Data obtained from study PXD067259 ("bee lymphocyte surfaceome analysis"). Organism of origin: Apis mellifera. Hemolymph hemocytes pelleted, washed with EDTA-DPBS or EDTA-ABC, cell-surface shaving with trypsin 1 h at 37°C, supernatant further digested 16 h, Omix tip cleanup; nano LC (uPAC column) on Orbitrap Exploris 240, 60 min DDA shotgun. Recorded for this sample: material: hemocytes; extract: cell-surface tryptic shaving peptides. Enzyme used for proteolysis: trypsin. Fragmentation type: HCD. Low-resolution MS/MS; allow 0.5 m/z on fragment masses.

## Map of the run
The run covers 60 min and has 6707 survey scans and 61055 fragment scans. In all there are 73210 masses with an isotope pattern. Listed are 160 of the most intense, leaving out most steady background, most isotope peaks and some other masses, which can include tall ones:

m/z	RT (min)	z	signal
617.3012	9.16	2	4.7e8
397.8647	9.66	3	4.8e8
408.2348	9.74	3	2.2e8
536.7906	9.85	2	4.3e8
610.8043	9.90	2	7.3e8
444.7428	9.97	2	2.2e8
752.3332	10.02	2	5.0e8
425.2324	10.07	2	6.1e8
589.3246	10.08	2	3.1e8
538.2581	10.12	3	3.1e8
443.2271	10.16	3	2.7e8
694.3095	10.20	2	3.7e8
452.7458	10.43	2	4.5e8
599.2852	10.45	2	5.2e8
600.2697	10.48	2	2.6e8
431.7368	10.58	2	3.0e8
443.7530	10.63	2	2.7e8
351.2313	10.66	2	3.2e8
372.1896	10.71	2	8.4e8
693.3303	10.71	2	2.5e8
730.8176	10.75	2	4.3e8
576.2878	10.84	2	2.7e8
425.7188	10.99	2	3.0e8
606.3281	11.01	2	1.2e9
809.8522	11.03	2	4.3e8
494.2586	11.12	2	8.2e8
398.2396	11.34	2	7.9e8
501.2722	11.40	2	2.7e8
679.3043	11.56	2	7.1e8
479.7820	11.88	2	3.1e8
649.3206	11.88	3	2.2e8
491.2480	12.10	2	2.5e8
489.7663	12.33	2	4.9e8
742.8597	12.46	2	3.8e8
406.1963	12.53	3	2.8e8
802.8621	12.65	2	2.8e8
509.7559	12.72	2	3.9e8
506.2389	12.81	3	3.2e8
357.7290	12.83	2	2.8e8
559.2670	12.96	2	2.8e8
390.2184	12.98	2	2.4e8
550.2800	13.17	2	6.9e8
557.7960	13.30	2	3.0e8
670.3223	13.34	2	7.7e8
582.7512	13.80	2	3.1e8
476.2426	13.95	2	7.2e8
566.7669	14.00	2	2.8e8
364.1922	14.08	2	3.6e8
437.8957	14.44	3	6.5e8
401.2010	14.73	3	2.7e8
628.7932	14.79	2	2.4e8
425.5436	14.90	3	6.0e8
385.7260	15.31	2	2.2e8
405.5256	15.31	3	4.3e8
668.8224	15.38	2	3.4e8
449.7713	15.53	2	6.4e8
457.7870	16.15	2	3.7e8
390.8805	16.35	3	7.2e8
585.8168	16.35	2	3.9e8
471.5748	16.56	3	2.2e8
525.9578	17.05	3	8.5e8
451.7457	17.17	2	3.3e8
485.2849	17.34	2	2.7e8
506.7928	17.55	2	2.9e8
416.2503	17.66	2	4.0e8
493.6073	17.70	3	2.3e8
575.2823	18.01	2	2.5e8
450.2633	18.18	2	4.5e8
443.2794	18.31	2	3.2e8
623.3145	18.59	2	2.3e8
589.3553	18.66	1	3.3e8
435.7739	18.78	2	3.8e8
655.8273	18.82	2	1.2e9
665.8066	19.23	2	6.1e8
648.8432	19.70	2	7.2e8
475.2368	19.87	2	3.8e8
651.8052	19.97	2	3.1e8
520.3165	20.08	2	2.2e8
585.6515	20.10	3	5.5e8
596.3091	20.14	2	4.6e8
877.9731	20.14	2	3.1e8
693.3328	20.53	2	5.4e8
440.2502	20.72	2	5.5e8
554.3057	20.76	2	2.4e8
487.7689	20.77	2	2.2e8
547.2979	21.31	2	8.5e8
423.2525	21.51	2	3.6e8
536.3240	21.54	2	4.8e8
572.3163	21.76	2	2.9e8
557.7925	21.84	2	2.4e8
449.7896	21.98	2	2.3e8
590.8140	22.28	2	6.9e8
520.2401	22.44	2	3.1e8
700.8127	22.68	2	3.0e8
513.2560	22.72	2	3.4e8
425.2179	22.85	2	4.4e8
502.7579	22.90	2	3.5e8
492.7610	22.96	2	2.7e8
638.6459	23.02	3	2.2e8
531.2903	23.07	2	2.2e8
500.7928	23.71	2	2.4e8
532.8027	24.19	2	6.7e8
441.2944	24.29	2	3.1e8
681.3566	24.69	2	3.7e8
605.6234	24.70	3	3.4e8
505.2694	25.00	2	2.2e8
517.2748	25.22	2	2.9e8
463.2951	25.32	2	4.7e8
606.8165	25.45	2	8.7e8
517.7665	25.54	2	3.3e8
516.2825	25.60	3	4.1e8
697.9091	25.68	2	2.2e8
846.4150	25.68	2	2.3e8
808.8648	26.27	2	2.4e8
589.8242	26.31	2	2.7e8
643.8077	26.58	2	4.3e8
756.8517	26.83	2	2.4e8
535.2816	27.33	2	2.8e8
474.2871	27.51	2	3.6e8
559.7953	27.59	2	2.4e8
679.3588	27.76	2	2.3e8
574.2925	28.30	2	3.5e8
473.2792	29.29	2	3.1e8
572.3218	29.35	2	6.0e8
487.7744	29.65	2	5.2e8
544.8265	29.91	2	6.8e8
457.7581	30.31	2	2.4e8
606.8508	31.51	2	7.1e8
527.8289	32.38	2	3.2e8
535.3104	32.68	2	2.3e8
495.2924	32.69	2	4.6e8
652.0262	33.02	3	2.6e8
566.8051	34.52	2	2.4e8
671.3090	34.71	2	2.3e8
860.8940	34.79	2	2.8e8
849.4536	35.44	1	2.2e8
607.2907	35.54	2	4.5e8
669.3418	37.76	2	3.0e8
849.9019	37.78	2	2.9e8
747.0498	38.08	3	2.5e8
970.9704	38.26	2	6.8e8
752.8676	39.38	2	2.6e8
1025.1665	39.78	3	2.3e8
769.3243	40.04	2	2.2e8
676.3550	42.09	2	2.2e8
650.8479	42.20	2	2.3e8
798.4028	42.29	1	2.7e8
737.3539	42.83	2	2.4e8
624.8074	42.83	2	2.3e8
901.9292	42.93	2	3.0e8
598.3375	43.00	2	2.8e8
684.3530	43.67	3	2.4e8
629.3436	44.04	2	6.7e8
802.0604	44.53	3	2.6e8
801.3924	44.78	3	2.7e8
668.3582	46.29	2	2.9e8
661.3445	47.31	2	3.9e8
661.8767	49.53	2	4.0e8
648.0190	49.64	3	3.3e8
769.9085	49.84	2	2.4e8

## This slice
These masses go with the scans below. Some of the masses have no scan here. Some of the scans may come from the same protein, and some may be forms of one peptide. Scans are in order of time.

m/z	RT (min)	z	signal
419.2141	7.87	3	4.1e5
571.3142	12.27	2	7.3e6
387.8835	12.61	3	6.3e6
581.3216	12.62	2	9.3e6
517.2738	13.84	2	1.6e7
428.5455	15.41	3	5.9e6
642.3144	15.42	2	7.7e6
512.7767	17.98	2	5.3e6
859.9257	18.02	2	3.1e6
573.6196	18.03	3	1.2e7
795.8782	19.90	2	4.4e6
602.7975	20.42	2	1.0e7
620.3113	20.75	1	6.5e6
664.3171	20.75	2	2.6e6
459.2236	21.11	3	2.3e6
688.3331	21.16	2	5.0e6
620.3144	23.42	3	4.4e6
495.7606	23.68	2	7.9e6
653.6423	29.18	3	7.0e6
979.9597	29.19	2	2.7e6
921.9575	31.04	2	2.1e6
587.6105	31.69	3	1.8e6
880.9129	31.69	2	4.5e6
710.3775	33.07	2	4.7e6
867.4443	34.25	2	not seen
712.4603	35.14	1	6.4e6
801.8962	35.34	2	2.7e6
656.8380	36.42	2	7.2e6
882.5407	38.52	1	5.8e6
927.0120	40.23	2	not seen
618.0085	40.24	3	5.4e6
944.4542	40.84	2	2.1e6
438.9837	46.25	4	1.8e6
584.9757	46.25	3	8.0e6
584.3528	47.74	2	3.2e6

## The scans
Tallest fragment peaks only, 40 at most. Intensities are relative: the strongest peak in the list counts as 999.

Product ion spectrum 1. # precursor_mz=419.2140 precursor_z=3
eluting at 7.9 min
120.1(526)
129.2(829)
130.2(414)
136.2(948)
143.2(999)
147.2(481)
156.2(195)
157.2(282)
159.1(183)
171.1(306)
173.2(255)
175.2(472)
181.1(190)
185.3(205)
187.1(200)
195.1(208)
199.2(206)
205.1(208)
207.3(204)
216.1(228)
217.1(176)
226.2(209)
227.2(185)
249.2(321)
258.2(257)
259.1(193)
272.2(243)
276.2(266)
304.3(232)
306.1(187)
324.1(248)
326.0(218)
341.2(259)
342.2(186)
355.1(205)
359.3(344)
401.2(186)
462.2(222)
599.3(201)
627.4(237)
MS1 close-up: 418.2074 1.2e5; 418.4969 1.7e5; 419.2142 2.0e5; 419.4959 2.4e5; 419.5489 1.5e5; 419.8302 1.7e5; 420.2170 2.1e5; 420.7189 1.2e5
Interpreted peaks:
143.2  a2
129.2  y1-H2O
147.2  y1
171.1  b2
276.2  y2
272.2  b3
462.2  y4
599.3  y5
Sequence: AVTNTGLHGEEK
Posterior probability: 99%
From: protein-tyrosine-phosphatase (LOC410417, A0A7M7GKW3)

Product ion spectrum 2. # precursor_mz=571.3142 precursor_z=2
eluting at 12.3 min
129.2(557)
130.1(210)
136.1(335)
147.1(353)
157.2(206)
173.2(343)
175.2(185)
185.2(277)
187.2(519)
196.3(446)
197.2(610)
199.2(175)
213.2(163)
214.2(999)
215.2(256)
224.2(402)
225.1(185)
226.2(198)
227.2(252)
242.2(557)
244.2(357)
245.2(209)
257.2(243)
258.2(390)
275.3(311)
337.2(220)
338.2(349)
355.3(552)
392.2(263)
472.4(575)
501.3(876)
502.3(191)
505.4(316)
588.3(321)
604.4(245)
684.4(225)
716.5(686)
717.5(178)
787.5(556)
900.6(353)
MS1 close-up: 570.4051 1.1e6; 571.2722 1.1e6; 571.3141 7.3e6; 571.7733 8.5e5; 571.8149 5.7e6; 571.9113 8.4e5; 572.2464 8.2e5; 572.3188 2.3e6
Interpreted peaks:
214.2  a2
501.3  y4
716.5  y7
242.2  b2
129.2  y1-H2O
787.5  y8
355.3  b3
224.2  b2-H2O
147.1  y1
900.6  y9
588.3  y5
275.3  y2
257.2  y2-H2O
337.2  b3-H2O
502.3  y4 13C
717.5  y7 13C
Sequence: QLLAGASPEQK
Posterior probability: 99%
From: Myosin heavy chain, non-muscle isoform X1 (412092, A0A7M7GY82)

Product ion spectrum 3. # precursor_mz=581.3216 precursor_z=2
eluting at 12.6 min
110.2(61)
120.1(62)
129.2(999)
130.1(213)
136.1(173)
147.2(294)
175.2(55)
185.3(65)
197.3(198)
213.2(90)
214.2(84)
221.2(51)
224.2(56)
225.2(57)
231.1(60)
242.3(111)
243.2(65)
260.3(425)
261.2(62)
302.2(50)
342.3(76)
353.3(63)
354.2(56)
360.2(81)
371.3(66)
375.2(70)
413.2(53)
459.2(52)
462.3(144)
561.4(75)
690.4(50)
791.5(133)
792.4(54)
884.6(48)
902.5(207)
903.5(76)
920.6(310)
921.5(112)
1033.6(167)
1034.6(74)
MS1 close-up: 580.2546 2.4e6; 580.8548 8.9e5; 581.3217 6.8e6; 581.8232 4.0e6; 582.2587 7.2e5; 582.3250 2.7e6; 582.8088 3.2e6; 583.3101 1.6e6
Interpreted peaks:
129.2  y1-H2O
260.3  y2
920.6  y8
147.2  y1
902.5  b8
1033.6  y9
462.3  y4
791.5  y7
921.5  y8 13C
242.3  b2
561.4  y5
1034.6  y9 13C
375.2  y3
371.3  b3
353.3  b3-H2O
225.2  b2-NH3
224.2  b2-H2O
792.4  y7 13C
690.4  y6
884.6  b8-H2O
Sequence: KIETEVSDLK
Posterior probability: 99%
From: Myosin heavy chain, non-muscle isoform X1 (412092, A0A7M7GY82)

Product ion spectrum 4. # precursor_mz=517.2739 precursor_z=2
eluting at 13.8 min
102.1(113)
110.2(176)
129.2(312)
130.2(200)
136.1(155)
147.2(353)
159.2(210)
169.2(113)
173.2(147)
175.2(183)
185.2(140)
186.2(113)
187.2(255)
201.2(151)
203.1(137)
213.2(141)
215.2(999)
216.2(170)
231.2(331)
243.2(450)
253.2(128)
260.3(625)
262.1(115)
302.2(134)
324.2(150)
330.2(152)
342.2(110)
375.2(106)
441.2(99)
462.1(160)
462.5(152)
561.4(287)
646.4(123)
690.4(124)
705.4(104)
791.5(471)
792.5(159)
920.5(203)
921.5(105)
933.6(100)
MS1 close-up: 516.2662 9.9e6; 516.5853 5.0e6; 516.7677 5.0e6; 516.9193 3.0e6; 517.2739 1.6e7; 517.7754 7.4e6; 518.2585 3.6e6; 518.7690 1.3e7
Relative to scan 3, the neutral mass is about 128.10 Da lighter. The peaks in common include that scan's y1, y2, y3, y4, y5, y6, y7 and y8. Shifted by that mass: that scan's b3 to 243.2 (b2 here).
Interpreted peaks:
215.2  a2
260.3  y2
791.5  y7
243.2  b2
147.2  y1
129.2  y1-H2O
561.4  y5
920.5  y8
792.5  y7 13C
462.5  y4
690.4  y6
375.2  y3
921.5  y8 13C
Sequence: IETEVSDLK
Posterior probability: 99%
From: Myosin heavy chain, non-muscle isoform X1 (412092, A0A7M7GY82)

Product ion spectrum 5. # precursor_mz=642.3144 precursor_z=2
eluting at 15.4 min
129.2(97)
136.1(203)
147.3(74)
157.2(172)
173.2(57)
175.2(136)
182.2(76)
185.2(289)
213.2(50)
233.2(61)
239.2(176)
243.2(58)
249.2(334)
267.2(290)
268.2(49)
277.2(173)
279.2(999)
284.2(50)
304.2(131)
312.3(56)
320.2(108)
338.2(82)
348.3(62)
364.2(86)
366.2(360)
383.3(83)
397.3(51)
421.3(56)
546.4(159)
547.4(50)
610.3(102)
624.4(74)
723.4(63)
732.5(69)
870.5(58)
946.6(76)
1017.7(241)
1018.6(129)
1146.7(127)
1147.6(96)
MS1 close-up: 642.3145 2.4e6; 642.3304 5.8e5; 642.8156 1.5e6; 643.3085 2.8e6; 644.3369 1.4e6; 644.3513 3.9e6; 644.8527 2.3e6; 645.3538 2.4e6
Interpreted peaks:
366.2  y6 2+
249.2  b2-H2O
267.2  b2
1017.7  y9
239.2  a2
157.2  y1-H2O
546.4  y4
175.2  y1
304.2  y2
1018.6  y9 13C
1146.7  y10
320.2  b3-H2O
1147.6  y10 13C
338.2  b3
946.6  y8
732.5  y6
312.3  b6 2+
421.3  b4-H2O
547.4  y4 13C
Sequence: HEATIADLEER
Posterior probability: 99%
From: Myosin heavy chain, non-muscle isoform X1 (412092, A0A7M7GY82)

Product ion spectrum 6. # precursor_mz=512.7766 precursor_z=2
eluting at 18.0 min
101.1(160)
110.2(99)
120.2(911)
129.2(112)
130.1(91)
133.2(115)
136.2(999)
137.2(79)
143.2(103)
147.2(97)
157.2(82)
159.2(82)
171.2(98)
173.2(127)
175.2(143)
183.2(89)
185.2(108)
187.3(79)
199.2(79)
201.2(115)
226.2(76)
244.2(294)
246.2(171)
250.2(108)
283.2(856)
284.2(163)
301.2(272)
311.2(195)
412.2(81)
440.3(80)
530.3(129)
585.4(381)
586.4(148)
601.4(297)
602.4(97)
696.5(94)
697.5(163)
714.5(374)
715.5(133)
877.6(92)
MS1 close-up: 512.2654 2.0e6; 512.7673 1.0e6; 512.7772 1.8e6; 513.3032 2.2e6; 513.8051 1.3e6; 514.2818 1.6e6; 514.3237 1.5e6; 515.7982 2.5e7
Interpreted peaks:
136.2  imm(Y)
283.2  a2
714.5  y7
601.4  y6
244.2  y2
301.2  y3
311.2  b2
697.5  y7-NH3
715.5  y7 13C
530.3  y5
129.2  y1-H2O
147.2  y1
602.4  y6 13C
696.5  y7-H2O or a6
877.6  y8
412.2  y4-NH3
226.2  y2-H2O
Sequence: FYIATQGPK
Posterior probability: 99%
From: protein-tyrosine-phosphatase (LOC410417, A0A7M7GKW3)

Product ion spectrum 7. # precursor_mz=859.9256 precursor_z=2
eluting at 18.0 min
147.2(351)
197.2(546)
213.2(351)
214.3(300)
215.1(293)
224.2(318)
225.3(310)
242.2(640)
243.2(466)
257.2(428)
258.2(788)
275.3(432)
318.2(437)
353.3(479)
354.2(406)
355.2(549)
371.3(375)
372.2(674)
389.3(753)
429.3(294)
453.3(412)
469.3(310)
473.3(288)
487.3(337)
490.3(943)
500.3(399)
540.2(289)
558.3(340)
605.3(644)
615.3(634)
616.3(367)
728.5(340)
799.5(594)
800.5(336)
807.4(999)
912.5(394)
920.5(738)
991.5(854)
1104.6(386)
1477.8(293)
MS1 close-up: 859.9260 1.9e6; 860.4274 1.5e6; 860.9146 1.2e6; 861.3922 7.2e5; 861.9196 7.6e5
Interpreted peaks:
807.4  y7
490.3  y4
991.5  y9
389.3  y3
920.5  y8
605.3  y5
242.2  b2
615.3  b5
799.5  b7
353.3  b3-H2O
275.3  y2
257.2  y2-H2O
500.3  b4
912.5  b8
1104.6  y10
371.3  b3
147.2  y1
728.5  b6
800.5  b7 13C
224.2  b2-H2O
1477.8  y13
473.3  y4-NH3
Sequence: KLEEDLALSDDTNQK
Posterior probability: 99%
From: Myosin heavy chain, non-muscle isoform X1 (412092, A0A7M7GY82)

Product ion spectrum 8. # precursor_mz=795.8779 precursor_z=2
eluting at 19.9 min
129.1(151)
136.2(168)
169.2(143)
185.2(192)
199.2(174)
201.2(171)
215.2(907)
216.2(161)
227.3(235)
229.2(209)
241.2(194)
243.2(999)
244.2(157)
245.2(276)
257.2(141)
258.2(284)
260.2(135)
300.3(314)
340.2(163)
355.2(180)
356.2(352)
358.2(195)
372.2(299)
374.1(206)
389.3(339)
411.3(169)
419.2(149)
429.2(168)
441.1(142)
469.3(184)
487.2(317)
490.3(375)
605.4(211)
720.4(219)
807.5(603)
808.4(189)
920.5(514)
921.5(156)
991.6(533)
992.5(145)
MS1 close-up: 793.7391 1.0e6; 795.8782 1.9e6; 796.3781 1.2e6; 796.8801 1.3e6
Compared with scan 7, the neutral mass is about 128.10 Da lighter. Recurring here: scan 7's y3, y4, y5, y7, y8 and y9. Shifted by that mass: that scan's b3 to 243.2 (b2 here), b4 to 372.2 (b3 here), b5 to 487.2 (b4 here).
Interpreted peaks:
243.2  b2
215.2  a2
807.5  y7
991.6  y9
920.5  y8
490.3  y4
389.3  y3
487.2  b4
372.2  b3
258.2  y2-NH3
720.4  y6
605.4  y5
808.4  y7 13C
469.3  b4-H2O
355.2  b3-NH3
921.5  y8 13C
129.1  y1-H2O
992.5  y9 13C
257.2  y2-H2O
Sequence: LEEDLALSDDTNQK
Posterior probability: 99%
From: Myosin heavy chain, non-muscle isoform X1 (412092, A0A7M7GY82)

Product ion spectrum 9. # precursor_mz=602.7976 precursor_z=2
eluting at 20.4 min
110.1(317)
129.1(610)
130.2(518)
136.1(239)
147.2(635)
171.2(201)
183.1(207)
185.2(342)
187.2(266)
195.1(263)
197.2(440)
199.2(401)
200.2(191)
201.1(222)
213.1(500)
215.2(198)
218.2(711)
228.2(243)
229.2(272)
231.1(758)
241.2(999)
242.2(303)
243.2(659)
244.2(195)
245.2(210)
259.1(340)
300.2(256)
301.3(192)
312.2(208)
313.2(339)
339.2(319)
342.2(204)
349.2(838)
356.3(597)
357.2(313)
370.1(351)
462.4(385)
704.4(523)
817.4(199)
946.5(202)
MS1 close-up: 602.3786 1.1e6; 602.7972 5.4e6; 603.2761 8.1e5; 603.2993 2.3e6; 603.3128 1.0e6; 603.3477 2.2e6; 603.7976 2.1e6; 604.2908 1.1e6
Interpreted peaks:
241.2  b2-H2O
349.2  y3
231.1  a2
218.2  y2
147.2  y1
129.1  y1-H2O
704.4  y6
462.4  y4
370.1  b3-H2O
259.1  b2
201.1  y2-NH3
946.5  y8
817.4  y7
Sequence: EEELNQIMAK
Posterior probability: 99%
From: Myosin heavy chain, non-muscle isoform X1 (412092, A0A7M7GY82)

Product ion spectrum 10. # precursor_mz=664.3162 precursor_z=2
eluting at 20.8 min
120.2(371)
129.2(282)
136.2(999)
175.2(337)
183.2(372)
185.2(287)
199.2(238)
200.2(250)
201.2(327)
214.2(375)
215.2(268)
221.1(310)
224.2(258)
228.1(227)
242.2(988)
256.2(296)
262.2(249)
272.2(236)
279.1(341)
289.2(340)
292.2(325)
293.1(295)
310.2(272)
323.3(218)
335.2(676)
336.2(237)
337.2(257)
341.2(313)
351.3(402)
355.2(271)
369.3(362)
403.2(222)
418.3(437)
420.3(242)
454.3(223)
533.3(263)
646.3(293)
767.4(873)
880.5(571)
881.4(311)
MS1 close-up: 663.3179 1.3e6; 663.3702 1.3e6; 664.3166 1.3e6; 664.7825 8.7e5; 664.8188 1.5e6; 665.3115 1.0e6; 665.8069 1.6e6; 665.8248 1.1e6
Interpreted peaks:
767.4  y6
335.2  b3
880.5  y7
418.3  y3
289.2  y2
175.2  y1
881.4  y7 13C
221.1  b2
533.3  y4
420.3  a4
272.2  y2-NH3
Sequence: YGNLIAYDENR
Posterior probability: 99%
From: protein-tyrosine-phosphatase (LOC410417, A0A7M7GKW3)

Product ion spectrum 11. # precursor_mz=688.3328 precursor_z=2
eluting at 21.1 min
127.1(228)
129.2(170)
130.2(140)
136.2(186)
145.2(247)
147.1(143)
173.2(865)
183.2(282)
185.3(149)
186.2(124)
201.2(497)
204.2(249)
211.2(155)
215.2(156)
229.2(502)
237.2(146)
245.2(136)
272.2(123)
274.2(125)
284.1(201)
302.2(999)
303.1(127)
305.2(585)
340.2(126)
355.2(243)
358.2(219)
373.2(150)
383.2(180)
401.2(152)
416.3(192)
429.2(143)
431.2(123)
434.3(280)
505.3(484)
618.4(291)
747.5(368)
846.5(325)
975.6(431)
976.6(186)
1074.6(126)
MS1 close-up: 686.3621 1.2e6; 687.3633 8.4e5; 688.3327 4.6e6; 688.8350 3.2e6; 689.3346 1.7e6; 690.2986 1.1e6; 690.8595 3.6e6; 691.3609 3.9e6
Interpreted peaks:
302.2  b3
173.2  b2
305.2  y3
505.3  y5
975.6  y9
747.5  y7
846.5  y8
618.4  y6
434.3  y4
204.2  y2
145.2  a2
284.1  b3-H2O
416.3  y4-H2O
976.6  y9 13C
383.2  b4-H2O
129.2  y1-H2O
401.2  b4
373.2  a4
147.1  y1
1074.6  y10
274.2  a3
Sequence: GDEVEVEIAETGK
Posterior probability: 99%
From: Myosin heavy chain, non-muscle isoform X1 (412092, A0A7M7GY82)

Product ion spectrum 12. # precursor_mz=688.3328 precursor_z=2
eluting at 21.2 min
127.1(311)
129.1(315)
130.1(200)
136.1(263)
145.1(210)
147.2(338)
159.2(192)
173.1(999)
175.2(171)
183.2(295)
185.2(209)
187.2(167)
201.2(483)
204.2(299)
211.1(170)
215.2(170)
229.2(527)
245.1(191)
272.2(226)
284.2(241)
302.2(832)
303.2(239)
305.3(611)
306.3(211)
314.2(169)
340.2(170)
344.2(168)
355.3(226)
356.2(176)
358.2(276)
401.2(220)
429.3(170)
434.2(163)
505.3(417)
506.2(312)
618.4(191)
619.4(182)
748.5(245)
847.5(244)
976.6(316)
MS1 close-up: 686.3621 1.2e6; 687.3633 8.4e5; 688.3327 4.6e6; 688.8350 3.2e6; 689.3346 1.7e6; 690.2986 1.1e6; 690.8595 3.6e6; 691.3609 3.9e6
Same precursor as scan 11 and at about the same time. Recurring here: that scan's b3, b4, y1, y2, y3, y4, y5 and y6.
Interpreted peaks:
173.1  b2
302.2  b3
305.3  y3
505.3  y5
147.2  y1
129.1  y1-H2O
204.2  y2
284.2  b3-H2O
401.2  b4
145.1  a2
618.4  y6
187.2  y2-NH3
434.2  y4
Sequence: GDEVEVEIAETGK
Posterior probability: 99%
From: Myosin heavy chain, non-muscle isoform X1 (412092, A0A7M7GY82)

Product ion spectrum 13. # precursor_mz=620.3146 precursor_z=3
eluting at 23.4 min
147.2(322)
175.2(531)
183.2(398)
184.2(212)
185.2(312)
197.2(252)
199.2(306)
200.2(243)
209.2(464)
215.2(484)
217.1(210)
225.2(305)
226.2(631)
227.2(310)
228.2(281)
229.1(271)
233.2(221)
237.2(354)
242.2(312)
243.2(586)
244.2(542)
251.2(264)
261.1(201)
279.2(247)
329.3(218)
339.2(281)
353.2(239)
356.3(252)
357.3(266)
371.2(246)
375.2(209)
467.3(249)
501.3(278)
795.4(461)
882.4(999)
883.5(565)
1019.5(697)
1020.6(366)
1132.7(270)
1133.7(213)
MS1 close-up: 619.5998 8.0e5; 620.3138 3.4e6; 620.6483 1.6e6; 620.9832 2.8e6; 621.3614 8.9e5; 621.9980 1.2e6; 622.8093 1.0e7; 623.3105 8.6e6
Interpreted peaks:
882.4  y7
1019.5  y8
226.2  b2-H2O
883.5  y7 13C
175.2  y1
795.4  y6
1020.6  y8 13C
339.2  b3-H2O
501.3  y8-H2O 2+
1132.7  y9
357.3  b3
467.3  y3
329.3  a3
1133.7  y9 13C
Sequence: DKLELQLHSAQEYER
Posterior probability: 99%
From: Myosin heavy chain, non-muscle isoform X1 (412092, A0A7M7GY82)

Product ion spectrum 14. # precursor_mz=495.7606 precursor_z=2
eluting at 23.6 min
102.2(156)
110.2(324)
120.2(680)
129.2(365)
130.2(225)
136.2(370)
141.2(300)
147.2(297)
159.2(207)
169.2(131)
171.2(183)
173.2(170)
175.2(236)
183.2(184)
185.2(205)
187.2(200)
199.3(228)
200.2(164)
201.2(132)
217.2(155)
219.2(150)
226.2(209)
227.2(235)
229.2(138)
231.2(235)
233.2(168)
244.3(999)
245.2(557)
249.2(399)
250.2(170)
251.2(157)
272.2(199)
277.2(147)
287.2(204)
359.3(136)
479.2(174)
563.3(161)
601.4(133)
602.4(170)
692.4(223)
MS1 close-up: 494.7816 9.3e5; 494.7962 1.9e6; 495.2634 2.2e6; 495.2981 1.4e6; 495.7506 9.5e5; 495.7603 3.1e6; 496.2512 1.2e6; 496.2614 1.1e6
Interpreted peaks:
244.3  y2
249.2  a2
129.2  y1-H2O
147.2  y1
227.2  y2-NH3
226.2  y2-H2O
277.2  b2
359.3  y3
601.4  y5
Sequence: FEIELDPK
Posterior probability: 55%
Other candidates: EFILEDPK, probability 25%; none of these, probability 20%
More than one sequence is compatible with the scan.

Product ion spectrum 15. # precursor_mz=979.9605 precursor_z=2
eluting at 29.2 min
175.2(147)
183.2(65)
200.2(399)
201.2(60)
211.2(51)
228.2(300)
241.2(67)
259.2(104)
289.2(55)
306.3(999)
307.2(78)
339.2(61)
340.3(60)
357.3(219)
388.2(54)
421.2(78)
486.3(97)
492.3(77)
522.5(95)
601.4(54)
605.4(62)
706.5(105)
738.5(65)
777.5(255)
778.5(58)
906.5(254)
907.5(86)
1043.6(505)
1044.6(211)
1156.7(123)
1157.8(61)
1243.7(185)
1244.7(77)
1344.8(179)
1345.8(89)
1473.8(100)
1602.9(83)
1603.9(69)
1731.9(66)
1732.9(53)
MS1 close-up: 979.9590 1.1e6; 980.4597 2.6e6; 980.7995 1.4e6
Interpreted peaks:
306.3  y2
1043.6  y9
200.2  a2
228.2  b2
777.5  y7
906.5  y8
357.3  b3
1044.6  y9 13C
1243.7  y11
1344.8  y12
175.2  y1
1156.7  y10
706.5  y6
1473.8  y13
486.3  b4
522.5  y9 2+
1345.8  y12 13C
907.5  y8 13C
1602.9  y14
421.2  y3
492.3  y4
1244.7  y11 13C
1603.9  y14 13C
1731.9  y15
605.4  y5
1157.8  y10 13C
339.2  b3-H2O
778.5  y7 13C
289.2  y2-NH3
1732.9  y15 13C
211.2  b2-NH3
Sequence: NLEEETSIHEATLADMR
Posterior probability: 99%
From: Myosin heavy chain, non-muscle isoform X1 (412092, A0A7M7GY82)

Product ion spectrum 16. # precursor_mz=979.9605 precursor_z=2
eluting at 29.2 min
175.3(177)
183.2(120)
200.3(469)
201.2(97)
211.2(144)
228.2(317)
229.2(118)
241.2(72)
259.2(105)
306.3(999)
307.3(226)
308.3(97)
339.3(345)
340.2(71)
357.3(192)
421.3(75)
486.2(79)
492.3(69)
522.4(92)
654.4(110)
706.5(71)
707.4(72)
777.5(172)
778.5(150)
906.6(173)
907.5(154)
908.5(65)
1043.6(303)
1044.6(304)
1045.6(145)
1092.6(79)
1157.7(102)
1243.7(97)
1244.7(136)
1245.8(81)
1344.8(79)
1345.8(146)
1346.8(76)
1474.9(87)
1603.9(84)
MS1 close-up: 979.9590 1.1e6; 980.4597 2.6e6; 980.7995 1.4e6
Same precursor as scan 15 and at about the same time. Shared peaks include scan 15's y4, y6, y7, y8, y9, y9 2+, y11 and y12.
Interpreted peaks:
306.3  y2
200.3  a2
339.3  b3-H2O
228.2  b2
1043.6  y9
357.3  b3
175.3  y1
906.6  y8
777.5  y7
211.2  b2-NH3
1243.7  y11
522.4  y9 2+
486.2  b4
1344.8  y12
421.3  y3
706.5  y6
492.3  y4
Sequence: NLEEETSIHEATLADMR
Posterior probability: 99%
From: Myosin heavy chain, non-muscle isoform X1 (412092, A0A7M7GY82)

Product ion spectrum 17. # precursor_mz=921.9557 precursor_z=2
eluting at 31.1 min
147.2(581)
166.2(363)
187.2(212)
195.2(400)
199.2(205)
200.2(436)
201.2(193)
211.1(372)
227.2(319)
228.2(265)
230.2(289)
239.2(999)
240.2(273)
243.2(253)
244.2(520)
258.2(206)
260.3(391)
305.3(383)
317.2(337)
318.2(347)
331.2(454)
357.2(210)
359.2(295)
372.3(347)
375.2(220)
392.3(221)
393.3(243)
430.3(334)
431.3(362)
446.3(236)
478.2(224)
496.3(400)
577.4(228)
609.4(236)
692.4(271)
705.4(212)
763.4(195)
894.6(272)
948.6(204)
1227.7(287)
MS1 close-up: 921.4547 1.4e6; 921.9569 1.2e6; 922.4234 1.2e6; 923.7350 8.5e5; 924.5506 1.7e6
Interpreted peaks:
239.2  b2
147.2  y1
331.2  y3
496.3  b4
260.3  y2
211.1  a2
894.6  b8
692.4  b6-H2O
243.2  y2-NH3
446.3  y4
609.4  b5
577.4  y5
478.2  b4-H2O
705.4  y6
948.6  y8
763.4  b7-H2O
Sequence: HTQELTALNEQMDALK picked at isotope +1
Posterior probability: 99%
From: Myosin heavy chain, non-muscle isoform X1 (412092, A0A7M7GY82)

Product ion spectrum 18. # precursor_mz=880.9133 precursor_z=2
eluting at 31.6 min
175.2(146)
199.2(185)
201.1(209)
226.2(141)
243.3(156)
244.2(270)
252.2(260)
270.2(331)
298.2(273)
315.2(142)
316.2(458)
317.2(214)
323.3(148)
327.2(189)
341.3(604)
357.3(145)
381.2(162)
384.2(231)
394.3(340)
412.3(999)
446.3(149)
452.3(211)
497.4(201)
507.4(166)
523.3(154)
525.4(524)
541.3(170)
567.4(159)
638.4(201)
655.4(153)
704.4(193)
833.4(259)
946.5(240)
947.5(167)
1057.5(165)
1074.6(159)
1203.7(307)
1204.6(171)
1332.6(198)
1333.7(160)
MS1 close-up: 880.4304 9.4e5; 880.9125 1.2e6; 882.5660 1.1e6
Interpreted peaks:
316.2  b3
1203.7  y10
298.2  b3-H2O
833.4  y7
946.5  y8
317.2  y3
201.1  b2
1332.6  y11
704.4  y6
1204.6  y10 13C
541.3  b5-NH3
947.5  y8 13C
1057.5  b9
1333.7  y11 13C
1074.6  y9
446.3  y4
175.2  y1
Sequence: ISDLEEQLEEEEAAR
Posterior probability: 99%
From: Myosin heavy chain, non-muscle isoform X1 (412092, A0A7M7GY82)

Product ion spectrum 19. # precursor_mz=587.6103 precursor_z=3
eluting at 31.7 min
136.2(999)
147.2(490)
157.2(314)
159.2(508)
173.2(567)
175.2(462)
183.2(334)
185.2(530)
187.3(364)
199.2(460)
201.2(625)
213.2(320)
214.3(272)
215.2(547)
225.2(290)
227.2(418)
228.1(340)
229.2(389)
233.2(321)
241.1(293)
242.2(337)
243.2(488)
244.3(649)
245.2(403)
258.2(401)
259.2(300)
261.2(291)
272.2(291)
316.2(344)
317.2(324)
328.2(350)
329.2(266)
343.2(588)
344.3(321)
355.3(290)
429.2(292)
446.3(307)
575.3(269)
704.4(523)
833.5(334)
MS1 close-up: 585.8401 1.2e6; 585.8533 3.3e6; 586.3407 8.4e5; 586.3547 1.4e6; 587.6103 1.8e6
The same neutral mass as scan 18, at another charge and at about the same time. Recurring here: scan 18's b2, b3, y1, y3, y4, y6 and y7.
Interpreted peaks:
201.2  b2
173.2  a2
704.4  y6
175.2  y1
316.2  b3
183.2  b2-H2O
833.5  y7
317.2  y3
157.2  y1-H2O
446.3  y4
429.2  b4
575.3  y5
Sequence: ISDLEEQLEEEEAAR
Posterior probability: 99%
From: Myosin heavy chain, non-muscle isoform X1 (412092, A0A7M7GY82)

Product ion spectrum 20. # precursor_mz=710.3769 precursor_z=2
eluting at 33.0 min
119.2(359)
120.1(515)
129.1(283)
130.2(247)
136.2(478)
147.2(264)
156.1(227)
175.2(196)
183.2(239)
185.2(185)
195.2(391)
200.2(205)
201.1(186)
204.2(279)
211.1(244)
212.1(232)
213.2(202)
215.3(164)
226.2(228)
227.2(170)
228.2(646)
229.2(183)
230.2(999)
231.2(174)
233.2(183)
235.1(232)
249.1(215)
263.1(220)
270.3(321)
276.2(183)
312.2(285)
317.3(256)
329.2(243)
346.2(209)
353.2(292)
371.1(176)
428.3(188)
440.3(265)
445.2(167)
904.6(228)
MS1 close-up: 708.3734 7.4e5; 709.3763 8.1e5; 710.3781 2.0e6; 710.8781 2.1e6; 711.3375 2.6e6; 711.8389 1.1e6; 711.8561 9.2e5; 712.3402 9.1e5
Interpreted peaks:
230.2  b2
120.1  imm(F)
312.2  b3-NH3
129.1  y1-H2O
204.2  y2
440.3  b4-H2O
147.2  y1
317.3  y3
329.2  b3
428.3  y4-NH3
445.2  y4
Sequence: TQVEEFQLQLGK
Posterior probability: 99%
From: Myosin heavy chain, non-muscle isoform X1 (412092, A0A7M7GY82)

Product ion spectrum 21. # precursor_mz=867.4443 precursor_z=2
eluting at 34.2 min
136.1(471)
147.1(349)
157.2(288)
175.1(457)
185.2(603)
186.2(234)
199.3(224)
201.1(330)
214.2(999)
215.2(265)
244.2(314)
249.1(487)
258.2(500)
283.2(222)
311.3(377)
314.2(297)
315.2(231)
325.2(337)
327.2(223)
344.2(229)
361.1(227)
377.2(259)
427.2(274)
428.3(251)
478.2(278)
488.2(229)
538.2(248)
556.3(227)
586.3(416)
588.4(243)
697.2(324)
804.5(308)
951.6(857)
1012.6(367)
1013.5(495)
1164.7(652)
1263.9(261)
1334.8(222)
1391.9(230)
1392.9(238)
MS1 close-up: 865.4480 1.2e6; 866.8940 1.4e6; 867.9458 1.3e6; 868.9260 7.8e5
Interpreted peaks:
214.2  b3
951.6  y8
1164.7  y10
175.1  y1
325.2  b4-H2O
804.5  y7
157.2  y1-H2O
1263.9  y11
588.4  y5
1392.9  y13 13C
1391.9  y13
1334.8  y12
Sequence: AAAEGAVNVFSETQAIR
Posterior probability: 99%
From: protein-tyrosine-phosphatase (LOC410417, A0A7M7GKW3)

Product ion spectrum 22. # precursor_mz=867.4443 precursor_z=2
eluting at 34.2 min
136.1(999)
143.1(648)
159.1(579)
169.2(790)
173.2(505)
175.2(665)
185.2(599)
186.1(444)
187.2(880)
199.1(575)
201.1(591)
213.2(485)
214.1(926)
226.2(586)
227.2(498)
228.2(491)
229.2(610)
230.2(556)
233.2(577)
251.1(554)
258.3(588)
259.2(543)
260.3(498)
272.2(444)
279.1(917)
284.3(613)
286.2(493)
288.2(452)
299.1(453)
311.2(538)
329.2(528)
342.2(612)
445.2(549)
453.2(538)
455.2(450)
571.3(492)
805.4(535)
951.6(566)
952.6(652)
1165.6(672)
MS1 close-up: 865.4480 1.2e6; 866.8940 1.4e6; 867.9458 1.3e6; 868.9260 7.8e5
Same precursor as scan 21 and at about the same time. The peaks in common include that scan's b3, y1 and y8.
Interpreted peaks:
214.1  b3
175.2  y1
143.1  b2
951.6  y8
453.2  b6-H2O
288.2  y2
Sequence: AAAEGAVNVFSETQAIR
Posterior probability: 90%
From: protein-tyrosine-phosphatase (LOC410417, A0A7M7GKW3)

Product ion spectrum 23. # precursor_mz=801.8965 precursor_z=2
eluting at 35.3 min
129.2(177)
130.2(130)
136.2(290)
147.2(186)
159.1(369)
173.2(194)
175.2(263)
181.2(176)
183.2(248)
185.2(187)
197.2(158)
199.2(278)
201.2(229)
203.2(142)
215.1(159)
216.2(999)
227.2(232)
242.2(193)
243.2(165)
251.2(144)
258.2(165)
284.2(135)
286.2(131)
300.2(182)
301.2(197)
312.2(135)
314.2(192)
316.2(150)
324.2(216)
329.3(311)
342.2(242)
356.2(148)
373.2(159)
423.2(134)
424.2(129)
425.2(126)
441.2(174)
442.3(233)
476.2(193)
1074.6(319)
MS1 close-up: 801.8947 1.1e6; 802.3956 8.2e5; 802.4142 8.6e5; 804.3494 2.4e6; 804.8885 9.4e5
Interpreted peaks:
216.2  b2
1074.6  y9
329.3  b3
199.2  b2-NH3
301.2  a3
476.2  y4
147.2  y1
129.2  y1-H2O
258.2  y2-H2O
312.2  b3-NH3
Sequence: SQLAELQEDLEAEK
Posterior probability: 85%
Other candidates: none of these, probability 15%
From: Myosin heavy chain, non-muscle isoform X1 (412092, A0A7M7GY82)

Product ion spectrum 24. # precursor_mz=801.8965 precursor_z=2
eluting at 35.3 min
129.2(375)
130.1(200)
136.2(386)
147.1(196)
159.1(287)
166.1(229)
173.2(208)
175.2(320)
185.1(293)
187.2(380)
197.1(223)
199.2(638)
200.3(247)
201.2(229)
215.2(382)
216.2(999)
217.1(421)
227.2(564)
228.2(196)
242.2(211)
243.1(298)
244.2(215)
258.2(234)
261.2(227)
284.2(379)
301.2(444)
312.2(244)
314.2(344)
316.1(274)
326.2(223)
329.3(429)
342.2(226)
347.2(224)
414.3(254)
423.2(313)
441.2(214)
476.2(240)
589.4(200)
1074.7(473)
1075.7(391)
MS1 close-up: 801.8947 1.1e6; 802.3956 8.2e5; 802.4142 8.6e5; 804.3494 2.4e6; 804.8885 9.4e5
Same precursor as scan 23 and at about the same time. The peaks in common include scan 23's b2, b3, y1, y4 and y9.
Interpreted peaks:
216.2  b2
199.2  b2-NH3
1074.7  y9
301.2  a3
329.3  b3
1075.7  y9 13C
129.2  y1-H2O
312.2  b3-NH3
476.2  y4
258.2  y2-H2O
347.2  y3
589.4  y5
147.1  y1
Sequence: SQLAELQEDLEAEK
Posterior probability: 99%
From: Myosin heavy chain, non-muscle isoform X1 (412092, A0A7M7GY82)

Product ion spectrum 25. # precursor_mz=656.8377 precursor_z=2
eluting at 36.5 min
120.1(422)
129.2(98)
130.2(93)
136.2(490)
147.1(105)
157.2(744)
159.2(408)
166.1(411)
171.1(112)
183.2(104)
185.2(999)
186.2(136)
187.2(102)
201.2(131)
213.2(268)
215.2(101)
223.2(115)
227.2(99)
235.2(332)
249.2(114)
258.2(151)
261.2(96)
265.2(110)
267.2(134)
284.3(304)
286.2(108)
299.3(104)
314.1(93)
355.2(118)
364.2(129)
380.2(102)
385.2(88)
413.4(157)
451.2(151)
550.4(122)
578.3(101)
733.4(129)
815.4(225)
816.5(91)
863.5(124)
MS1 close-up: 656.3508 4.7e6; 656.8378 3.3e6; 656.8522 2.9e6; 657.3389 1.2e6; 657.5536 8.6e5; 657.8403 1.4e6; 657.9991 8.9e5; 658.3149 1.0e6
Interpreted peaks:
185.2  a2
120.1  imm(F)
166.1  y1
159.2  imm(W)
213.2  b2
815.4  y7
223.2  y2
816.5  y7 13C
Sequence: LVWVPHETQGF
Posterior probability: 40%
Other candidates: none of these, probability 60%
From: Myosin heavy chain, non-muscle isoform X1 (412092, A0A7M7GY82), if the peptide is right

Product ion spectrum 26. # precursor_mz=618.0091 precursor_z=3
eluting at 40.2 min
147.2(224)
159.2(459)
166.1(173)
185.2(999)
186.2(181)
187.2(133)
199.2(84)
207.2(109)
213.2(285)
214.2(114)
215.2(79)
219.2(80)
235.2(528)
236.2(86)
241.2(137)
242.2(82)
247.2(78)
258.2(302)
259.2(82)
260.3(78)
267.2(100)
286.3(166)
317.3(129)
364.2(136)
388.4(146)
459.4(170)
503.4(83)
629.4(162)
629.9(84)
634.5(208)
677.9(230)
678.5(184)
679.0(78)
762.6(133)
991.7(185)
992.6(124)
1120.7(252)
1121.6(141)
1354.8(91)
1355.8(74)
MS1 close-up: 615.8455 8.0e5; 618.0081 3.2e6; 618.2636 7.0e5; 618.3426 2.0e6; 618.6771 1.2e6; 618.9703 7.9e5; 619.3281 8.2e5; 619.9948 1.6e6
Interpreted peaks:
185.2  a2
159.2  imm(W)
213.2  b2
1120.7  y11
677.9  y13 2+
147.2  y1
991.7  y10
459.4  y5
629.4  y12 2+
388.4  y4
1121.6  y11 13C
762.6  y8
317.3  y3
992.6  y10 13C
1354.8  y13
260.3  y2
1355.8  y13 13C
Sequence: LVWVPHETQGFVAAGIK
Posterior probability: 99%
From: Myosin heavy chain, non-muscle isoform X1 (412092, A0A7M7GY82)

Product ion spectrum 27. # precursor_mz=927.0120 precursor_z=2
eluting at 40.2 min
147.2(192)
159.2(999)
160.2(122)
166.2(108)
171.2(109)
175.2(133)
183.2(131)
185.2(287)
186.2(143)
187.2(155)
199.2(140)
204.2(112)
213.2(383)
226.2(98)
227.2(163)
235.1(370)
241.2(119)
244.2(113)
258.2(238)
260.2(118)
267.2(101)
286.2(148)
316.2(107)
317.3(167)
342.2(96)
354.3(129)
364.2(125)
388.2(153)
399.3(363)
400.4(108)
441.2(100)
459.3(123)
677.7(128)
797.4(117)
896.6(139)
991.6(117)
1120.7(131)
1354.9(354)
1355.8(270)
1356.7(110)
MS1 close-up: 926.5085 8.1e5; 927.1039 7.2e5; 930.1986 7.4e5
Interpreted peaks:
159.2  imm(W)
213.2  b2
399.3  b3
1354.9  y13
185.2  a2
1355.8  y13 13C
147.2  y1
317.3  y3
388.2  y4
1120.7  y11
459.3  y5
260.2  y2
991.6  y10
400.4  b3 13C
Sequence: LVWVPHETQGFVAAGIK picked at isotope +1
Posterior probability: 99%
From: Myosin heavy chain, non-muscle isoform X1 (412092, A0A7M7GY82)

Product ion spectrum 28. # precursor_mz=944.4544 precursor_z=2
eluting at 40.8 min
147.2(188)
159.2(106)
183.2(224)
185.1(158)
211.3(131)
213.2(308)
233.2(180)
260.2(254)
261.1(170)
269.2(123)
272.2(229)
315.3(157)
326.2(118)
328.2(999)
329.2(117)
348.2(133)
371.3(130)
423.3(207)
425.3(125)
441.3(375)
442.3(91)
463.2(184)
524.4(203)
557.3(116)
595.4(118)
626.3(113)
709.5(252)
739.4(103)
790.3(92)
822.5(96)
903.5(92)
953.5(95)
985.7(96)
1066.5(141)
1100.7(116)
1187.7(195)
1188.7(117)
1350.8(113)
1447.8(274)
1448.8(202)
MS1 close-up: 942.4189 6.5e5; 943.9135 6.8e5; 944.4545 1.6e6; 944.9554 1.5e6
Interpreted peaks:
441.3  b4
1447.8  y12
260.2  y2
709.5  y6
183.2  a2
423.3  y3
524.4  y4
1448.8  y12 13C
1187.7  y10
147.2  y1
1066.5  b9
211.3  b2
595.4  y5
326.2  b3
1188.7  y10 13C
1100.7  y9
1350.8  y11
822.5  y7
985.7  y8
903.5  b8
442.3  b4 13C
Sequence: LPDDPYSDYINATYIK
Posterior probability: 99%
From: protein-tyrosine-phosphatase (LOC410417, A0A7M7GKW3)

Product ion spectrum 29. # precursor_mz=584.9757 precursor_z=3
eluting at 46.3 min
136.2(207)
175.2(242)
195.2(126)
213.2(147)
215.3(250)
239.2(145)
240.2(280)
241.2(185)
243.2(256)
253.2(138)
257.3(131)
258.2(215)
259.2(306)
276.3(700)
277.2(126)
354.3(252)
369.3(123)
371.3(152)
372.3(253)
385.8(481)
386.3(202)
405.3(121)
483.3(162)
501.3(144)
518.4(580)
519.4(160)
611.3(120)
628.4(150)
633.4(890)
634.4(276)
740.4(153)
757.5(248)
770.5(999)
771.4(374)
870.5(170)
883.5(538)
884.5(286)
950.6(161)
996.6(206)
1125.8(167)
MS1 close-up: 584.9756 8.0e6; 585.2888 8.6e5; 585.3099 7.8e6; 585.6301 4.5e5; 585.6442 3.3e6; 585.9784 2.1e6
Interpreted peaks:
770.5  y6
633.4  y5
276.3  y2
518.4  y4
883.5  y7
385.8  y6 2+
771.4  y6 13C
259.2  y2-NH3
884.5  y7 13C
240.2  b2-NH3
634.4  y5 13C
757.5  b6
175.2  y1
258.2  y2-H2O
996.6  y8
386.3  b3
870.5  b7
1125.8  y9
483.3  b8-H2O 2+
519.4  y4 13C
628.4  b5
239.2  b2-H2O
501.3  y4-NH3
257.3  b2
369.3  b3-NH3
405.3  y3
611.3  b5-NH3
Sequence: KQELEEILHDLETR
Posterior probability: 99%
From: Myosin heavy chain, non-muscle isoform X1 (412092, A0A7M7GY82)

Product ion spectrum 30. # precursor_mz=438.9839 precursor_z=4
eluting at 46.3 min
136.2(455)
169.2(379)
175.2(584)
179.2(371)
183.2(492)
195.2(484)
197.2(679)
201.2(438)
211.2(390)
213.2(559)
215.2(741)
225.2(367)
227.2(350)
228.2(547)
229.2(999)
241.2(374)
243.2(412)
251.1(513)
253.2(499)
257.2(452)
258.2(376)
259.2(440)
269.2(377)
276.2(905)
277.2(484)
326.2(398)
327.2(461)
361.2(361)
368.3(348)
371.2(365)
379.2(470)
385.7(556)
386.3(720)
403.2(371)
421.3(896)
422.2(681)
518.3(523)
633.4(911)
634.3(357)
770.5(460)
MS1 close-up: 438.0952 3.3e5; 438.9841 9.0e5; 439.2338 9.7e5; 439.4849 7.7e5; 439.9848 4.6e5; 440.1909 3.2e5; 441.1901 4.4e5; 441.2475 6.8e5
The same neutral mass as scan 29, in a different charge state and at about the same time. Shared peaks include that scan's b2, b3, y1, y2, y4, y5 and y6.
Interpreted peaks:
229.2  a2
633.4  y5
276.2  y2
386.3  b3
175.2  y1
518.3  y4
379.2  b6 2+
770.5  y6
257.2  b2
634.3  y5 13C
Sequence: KQELEEILHDLETR
Posterior probability: 99%
From: Myosin heavy chain, non-muscle isoform X1 (412092, A0A7M7GY82)

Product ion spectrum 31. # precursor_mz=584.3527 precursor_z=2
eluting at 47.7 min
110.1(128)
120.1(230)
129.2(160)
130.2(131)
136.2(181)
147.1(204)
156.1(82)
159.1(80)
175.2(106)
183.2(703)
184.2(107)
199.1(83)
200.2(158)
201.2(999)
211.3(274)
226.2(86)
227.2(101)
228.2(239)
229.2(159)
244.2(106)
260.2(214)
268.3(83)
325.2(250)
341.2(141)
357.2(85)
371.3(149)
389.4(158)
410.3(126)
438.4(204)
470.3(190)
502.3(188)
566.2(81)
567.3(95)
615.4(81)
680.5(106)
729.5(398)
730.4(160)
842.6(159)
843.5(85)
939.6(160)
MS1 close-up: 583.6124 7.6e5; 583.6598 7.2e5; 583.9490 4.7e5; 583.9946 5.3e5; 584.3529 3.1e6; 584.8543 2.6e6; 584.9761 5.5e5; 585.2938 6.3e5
Interpreted peaks:
201.2  a2
729.5  y6
260.2  y2
147.1  y1
470.3  y8 2+
502.3  y4
730.4  y6 13C
129.2  y1-H2O
939.6  y8
229.2  b2
842.6  y7
389.4  y3
371.3  y3-H2O
843.5  y7 13C
615.4  y5
Sequence: DLPINIIELK
Posterior probability: 99%
From: protein-tyrosine-phosphatase (LOC410417, A0A7M7GKW3)

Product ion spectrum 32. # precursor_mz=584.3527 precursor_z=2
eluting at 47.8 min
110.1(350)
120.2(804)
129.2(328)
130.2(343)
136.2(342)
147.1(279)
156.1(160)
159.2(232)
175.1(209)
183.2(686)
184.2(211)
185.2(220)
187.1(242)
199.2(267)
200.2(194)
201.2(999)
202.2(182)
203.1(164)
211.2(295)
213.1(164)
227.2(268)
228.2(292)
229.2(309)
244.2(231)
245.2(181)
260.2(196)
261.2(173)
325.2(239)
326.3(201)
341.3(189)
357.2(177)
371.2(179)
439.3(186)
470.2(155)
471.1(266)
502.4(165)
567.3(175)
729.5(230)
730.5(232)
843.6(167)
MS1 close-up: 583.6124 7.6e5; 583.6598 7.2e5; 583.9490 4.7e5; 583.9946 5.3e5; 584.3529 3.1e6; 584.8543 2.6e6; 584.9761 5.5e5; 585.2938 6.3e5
Same precursor as scan 31 and at about the same time. Shared peaks include that scan's b2, y1, y2, y4 and y6.
Interpreted peaks:
201.2  a2
130.2  y1-NH3
129.2  y1-H2O
229.2  b2
211.2  b2-H2O
147.1  y1
729.5  y6
260.2  y2
439.3  b4
371.2  y3-H2O
502.4  y4
Sequence: DLPINIIELK
Posterior probability: 99%
From: protein-tyrosine-phosphatase (LOC410417, A0A7M7GKW3)

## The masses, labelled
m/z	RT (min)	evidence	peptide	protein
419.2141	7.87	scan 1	AVTNTGLHGEEK	protein-tyrosine-phosphatase (A0A7M7GKW3)
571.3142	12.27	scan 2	QLLAGASPEQK	Myosin heavy chain, non-muscle isoform X1 (A0A7M7GY82)
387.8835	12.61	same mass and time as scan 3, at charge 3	KIETEVSDLK	Myosin heavy chain, non-muscle isoform X1 (A0A7M7GY82)
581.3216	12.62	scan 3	KIETEVSDLK	Myosin heavy chain, non-muscle isoform X1 (A0A7M7GY82)
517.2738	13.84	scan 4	IETEVSDLK	Myosin heavy chain, non-muscle isoform X1 (A0A7M7GY82)
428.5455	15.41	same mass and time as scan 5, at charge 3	HEATIADLEER	Myosin heavy chain, non-muscle isoform X1 (A0A7M7GY82)
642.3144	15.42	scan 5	HEATIADLEER	Myosin heavy chain, non-muscle isoform X1 (A0A7M7GY82)
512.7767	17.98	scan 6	FYIATQGPK	protein-tyrosine-phosphatase (A0A7M7GKW3)
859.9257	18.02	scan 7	KLEEDLALSDDTNQK	Myosin heavy chain, non-muscle isoform X1 (A0A7M7GY82)
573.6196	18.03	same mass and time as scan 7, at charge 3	KLEEDLALSDDTNQK	Myosin heavy chain, non-muscle isoform X1 (A0A7M7GY82)
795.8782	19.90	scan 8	LEEDLALSDDTNQK	Myosin heavy chain, non-muscle isoform X1 (A0A7M7GY82)
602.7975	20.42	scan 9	EEELNQIMAK	Myosin heavy chain, non-muscle isoform X1 (A0A7M7GY82)
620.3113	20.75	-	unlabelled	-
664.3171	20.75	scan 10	YGNLIAYDENR	protein-tyrosine-phosphatase (A0A7M7GKW3)
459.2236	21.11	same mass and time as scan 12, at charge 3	GDEVEVEIAETGK	Myosin heavy chain, non-muscle isoform X1 (A0A7M7GY82)
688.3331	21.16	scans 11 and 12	GDEVEVEIAETGK	Myosin heavy chain, non-muscle isoform X1 (A0A7M7GY82)
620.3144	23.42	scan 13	DKLELQLHSAQEYER	Myosin heavy chain, non-muscle isoform X1 (A0A7M7GY82)
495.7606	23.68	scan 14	FEIELDPK (uncertain)	-
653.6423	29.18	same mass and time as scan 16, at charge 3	NLEEETSIHEATLADMR	Myosin heavy chain, non-muscle isoform X1 (A0A7M7GY82)
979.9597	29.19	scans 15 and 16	NLEEETSIHEATLADMR	Myosin heavy chain, non-muscle isoform X1 (A0A7M7GY82)
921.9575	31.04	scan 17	HTQELTALNEQMDALK picked at isotope +1	Myosin heavy chain, non-muscle isoform X1 (A0A7M7GY82)
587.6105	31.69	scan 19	ISDLEEQLEEEEAAR	Myosin heavy chain, non-muscle isoform X1 (A0A7M7GY82)
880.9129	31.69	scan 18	ISDLEEQLEEEEAAR	Myosin heavy chain, non-muscle isoform X1 (A0A7M7GY82)
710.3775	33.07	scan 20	TQVEEFQLQLGK	Myosin heavy chain, non-muscle isoform X1 (A0A7M7GY82)
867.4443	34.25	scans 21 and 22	AAAEGAVNVFSETQAIR	protein-tyrosine-phosphatase (A0A7M7GKW3)
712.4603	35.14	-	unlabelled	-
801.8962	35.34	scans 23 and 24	SQLAELQEDLEAEK	Myosin heavy chain, non-muscle isoform X1 (A0A7M7GY82)
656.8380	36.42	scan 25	LVWVPHETQGF (only a guess)	Myosin heavy chain, non-muscle isoform X1 (A0A7M7GY82), if the peptide is right
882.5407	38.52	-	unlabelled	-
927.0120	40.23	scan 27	LVWVPHETQGFVAAGIK picked at isotope +1	Myosin heavy chain, non-muscle isoform X1 (A0A7M7GY82)
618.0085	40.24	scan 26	LVWVPHETQGFVAAGIK	Myosin heavy chain, non-muscle isoform X1 (A0A7M7GY82)
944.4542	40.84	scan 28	LPDDPYSDYINATYIK	protein-tyrosine-phosphatase (A0A7M7GKW3)
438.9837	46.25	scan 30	KQELEEILHDLETR	Myosin heavy chain, non-muscle isoform X1 (A0A7M7GY82)
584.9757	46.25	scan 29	KQELEEILHDLETR	Myosin heavy chain, non-muscle isoform X1 (A0A7M7GY82)
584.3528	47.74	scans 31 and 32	DLPINIIELK	protein-tyrosine-phosphatase (A0A7M7GKW3)

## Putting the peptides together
- Scans 1, 6, 10, 21, 22, 28, 31 and 32: 6 peptides of protein-tyrosine-phosphatase (LOC410417, A0A7M7GKW3). These scans cover residues 621-632, 923-933, 939-954, 961-969, 1108-1124 and 1160-1169 of its 1448 residues.
- Scans 2, 3, 4, 5, 7, 8, 9, 11, 12, 13, 15, 16, 17, 18, 19, 20, 23, 24, 26, 27, 29 and 30: 16 peptides of Myosin heavy chain, non-muscle isoform X1 (412092, A0A7M7GY82). These scans cover residues 39-55, 59-71, 307-317, 879-893, 930-943, 965-979, 995-1009, 1045-1055, 1072-1081, 1089-1100, 1102-1111, 1131-1144, 1195-1211 and 1214-1229 of its 1983 residues. Scan 25 may belong here too.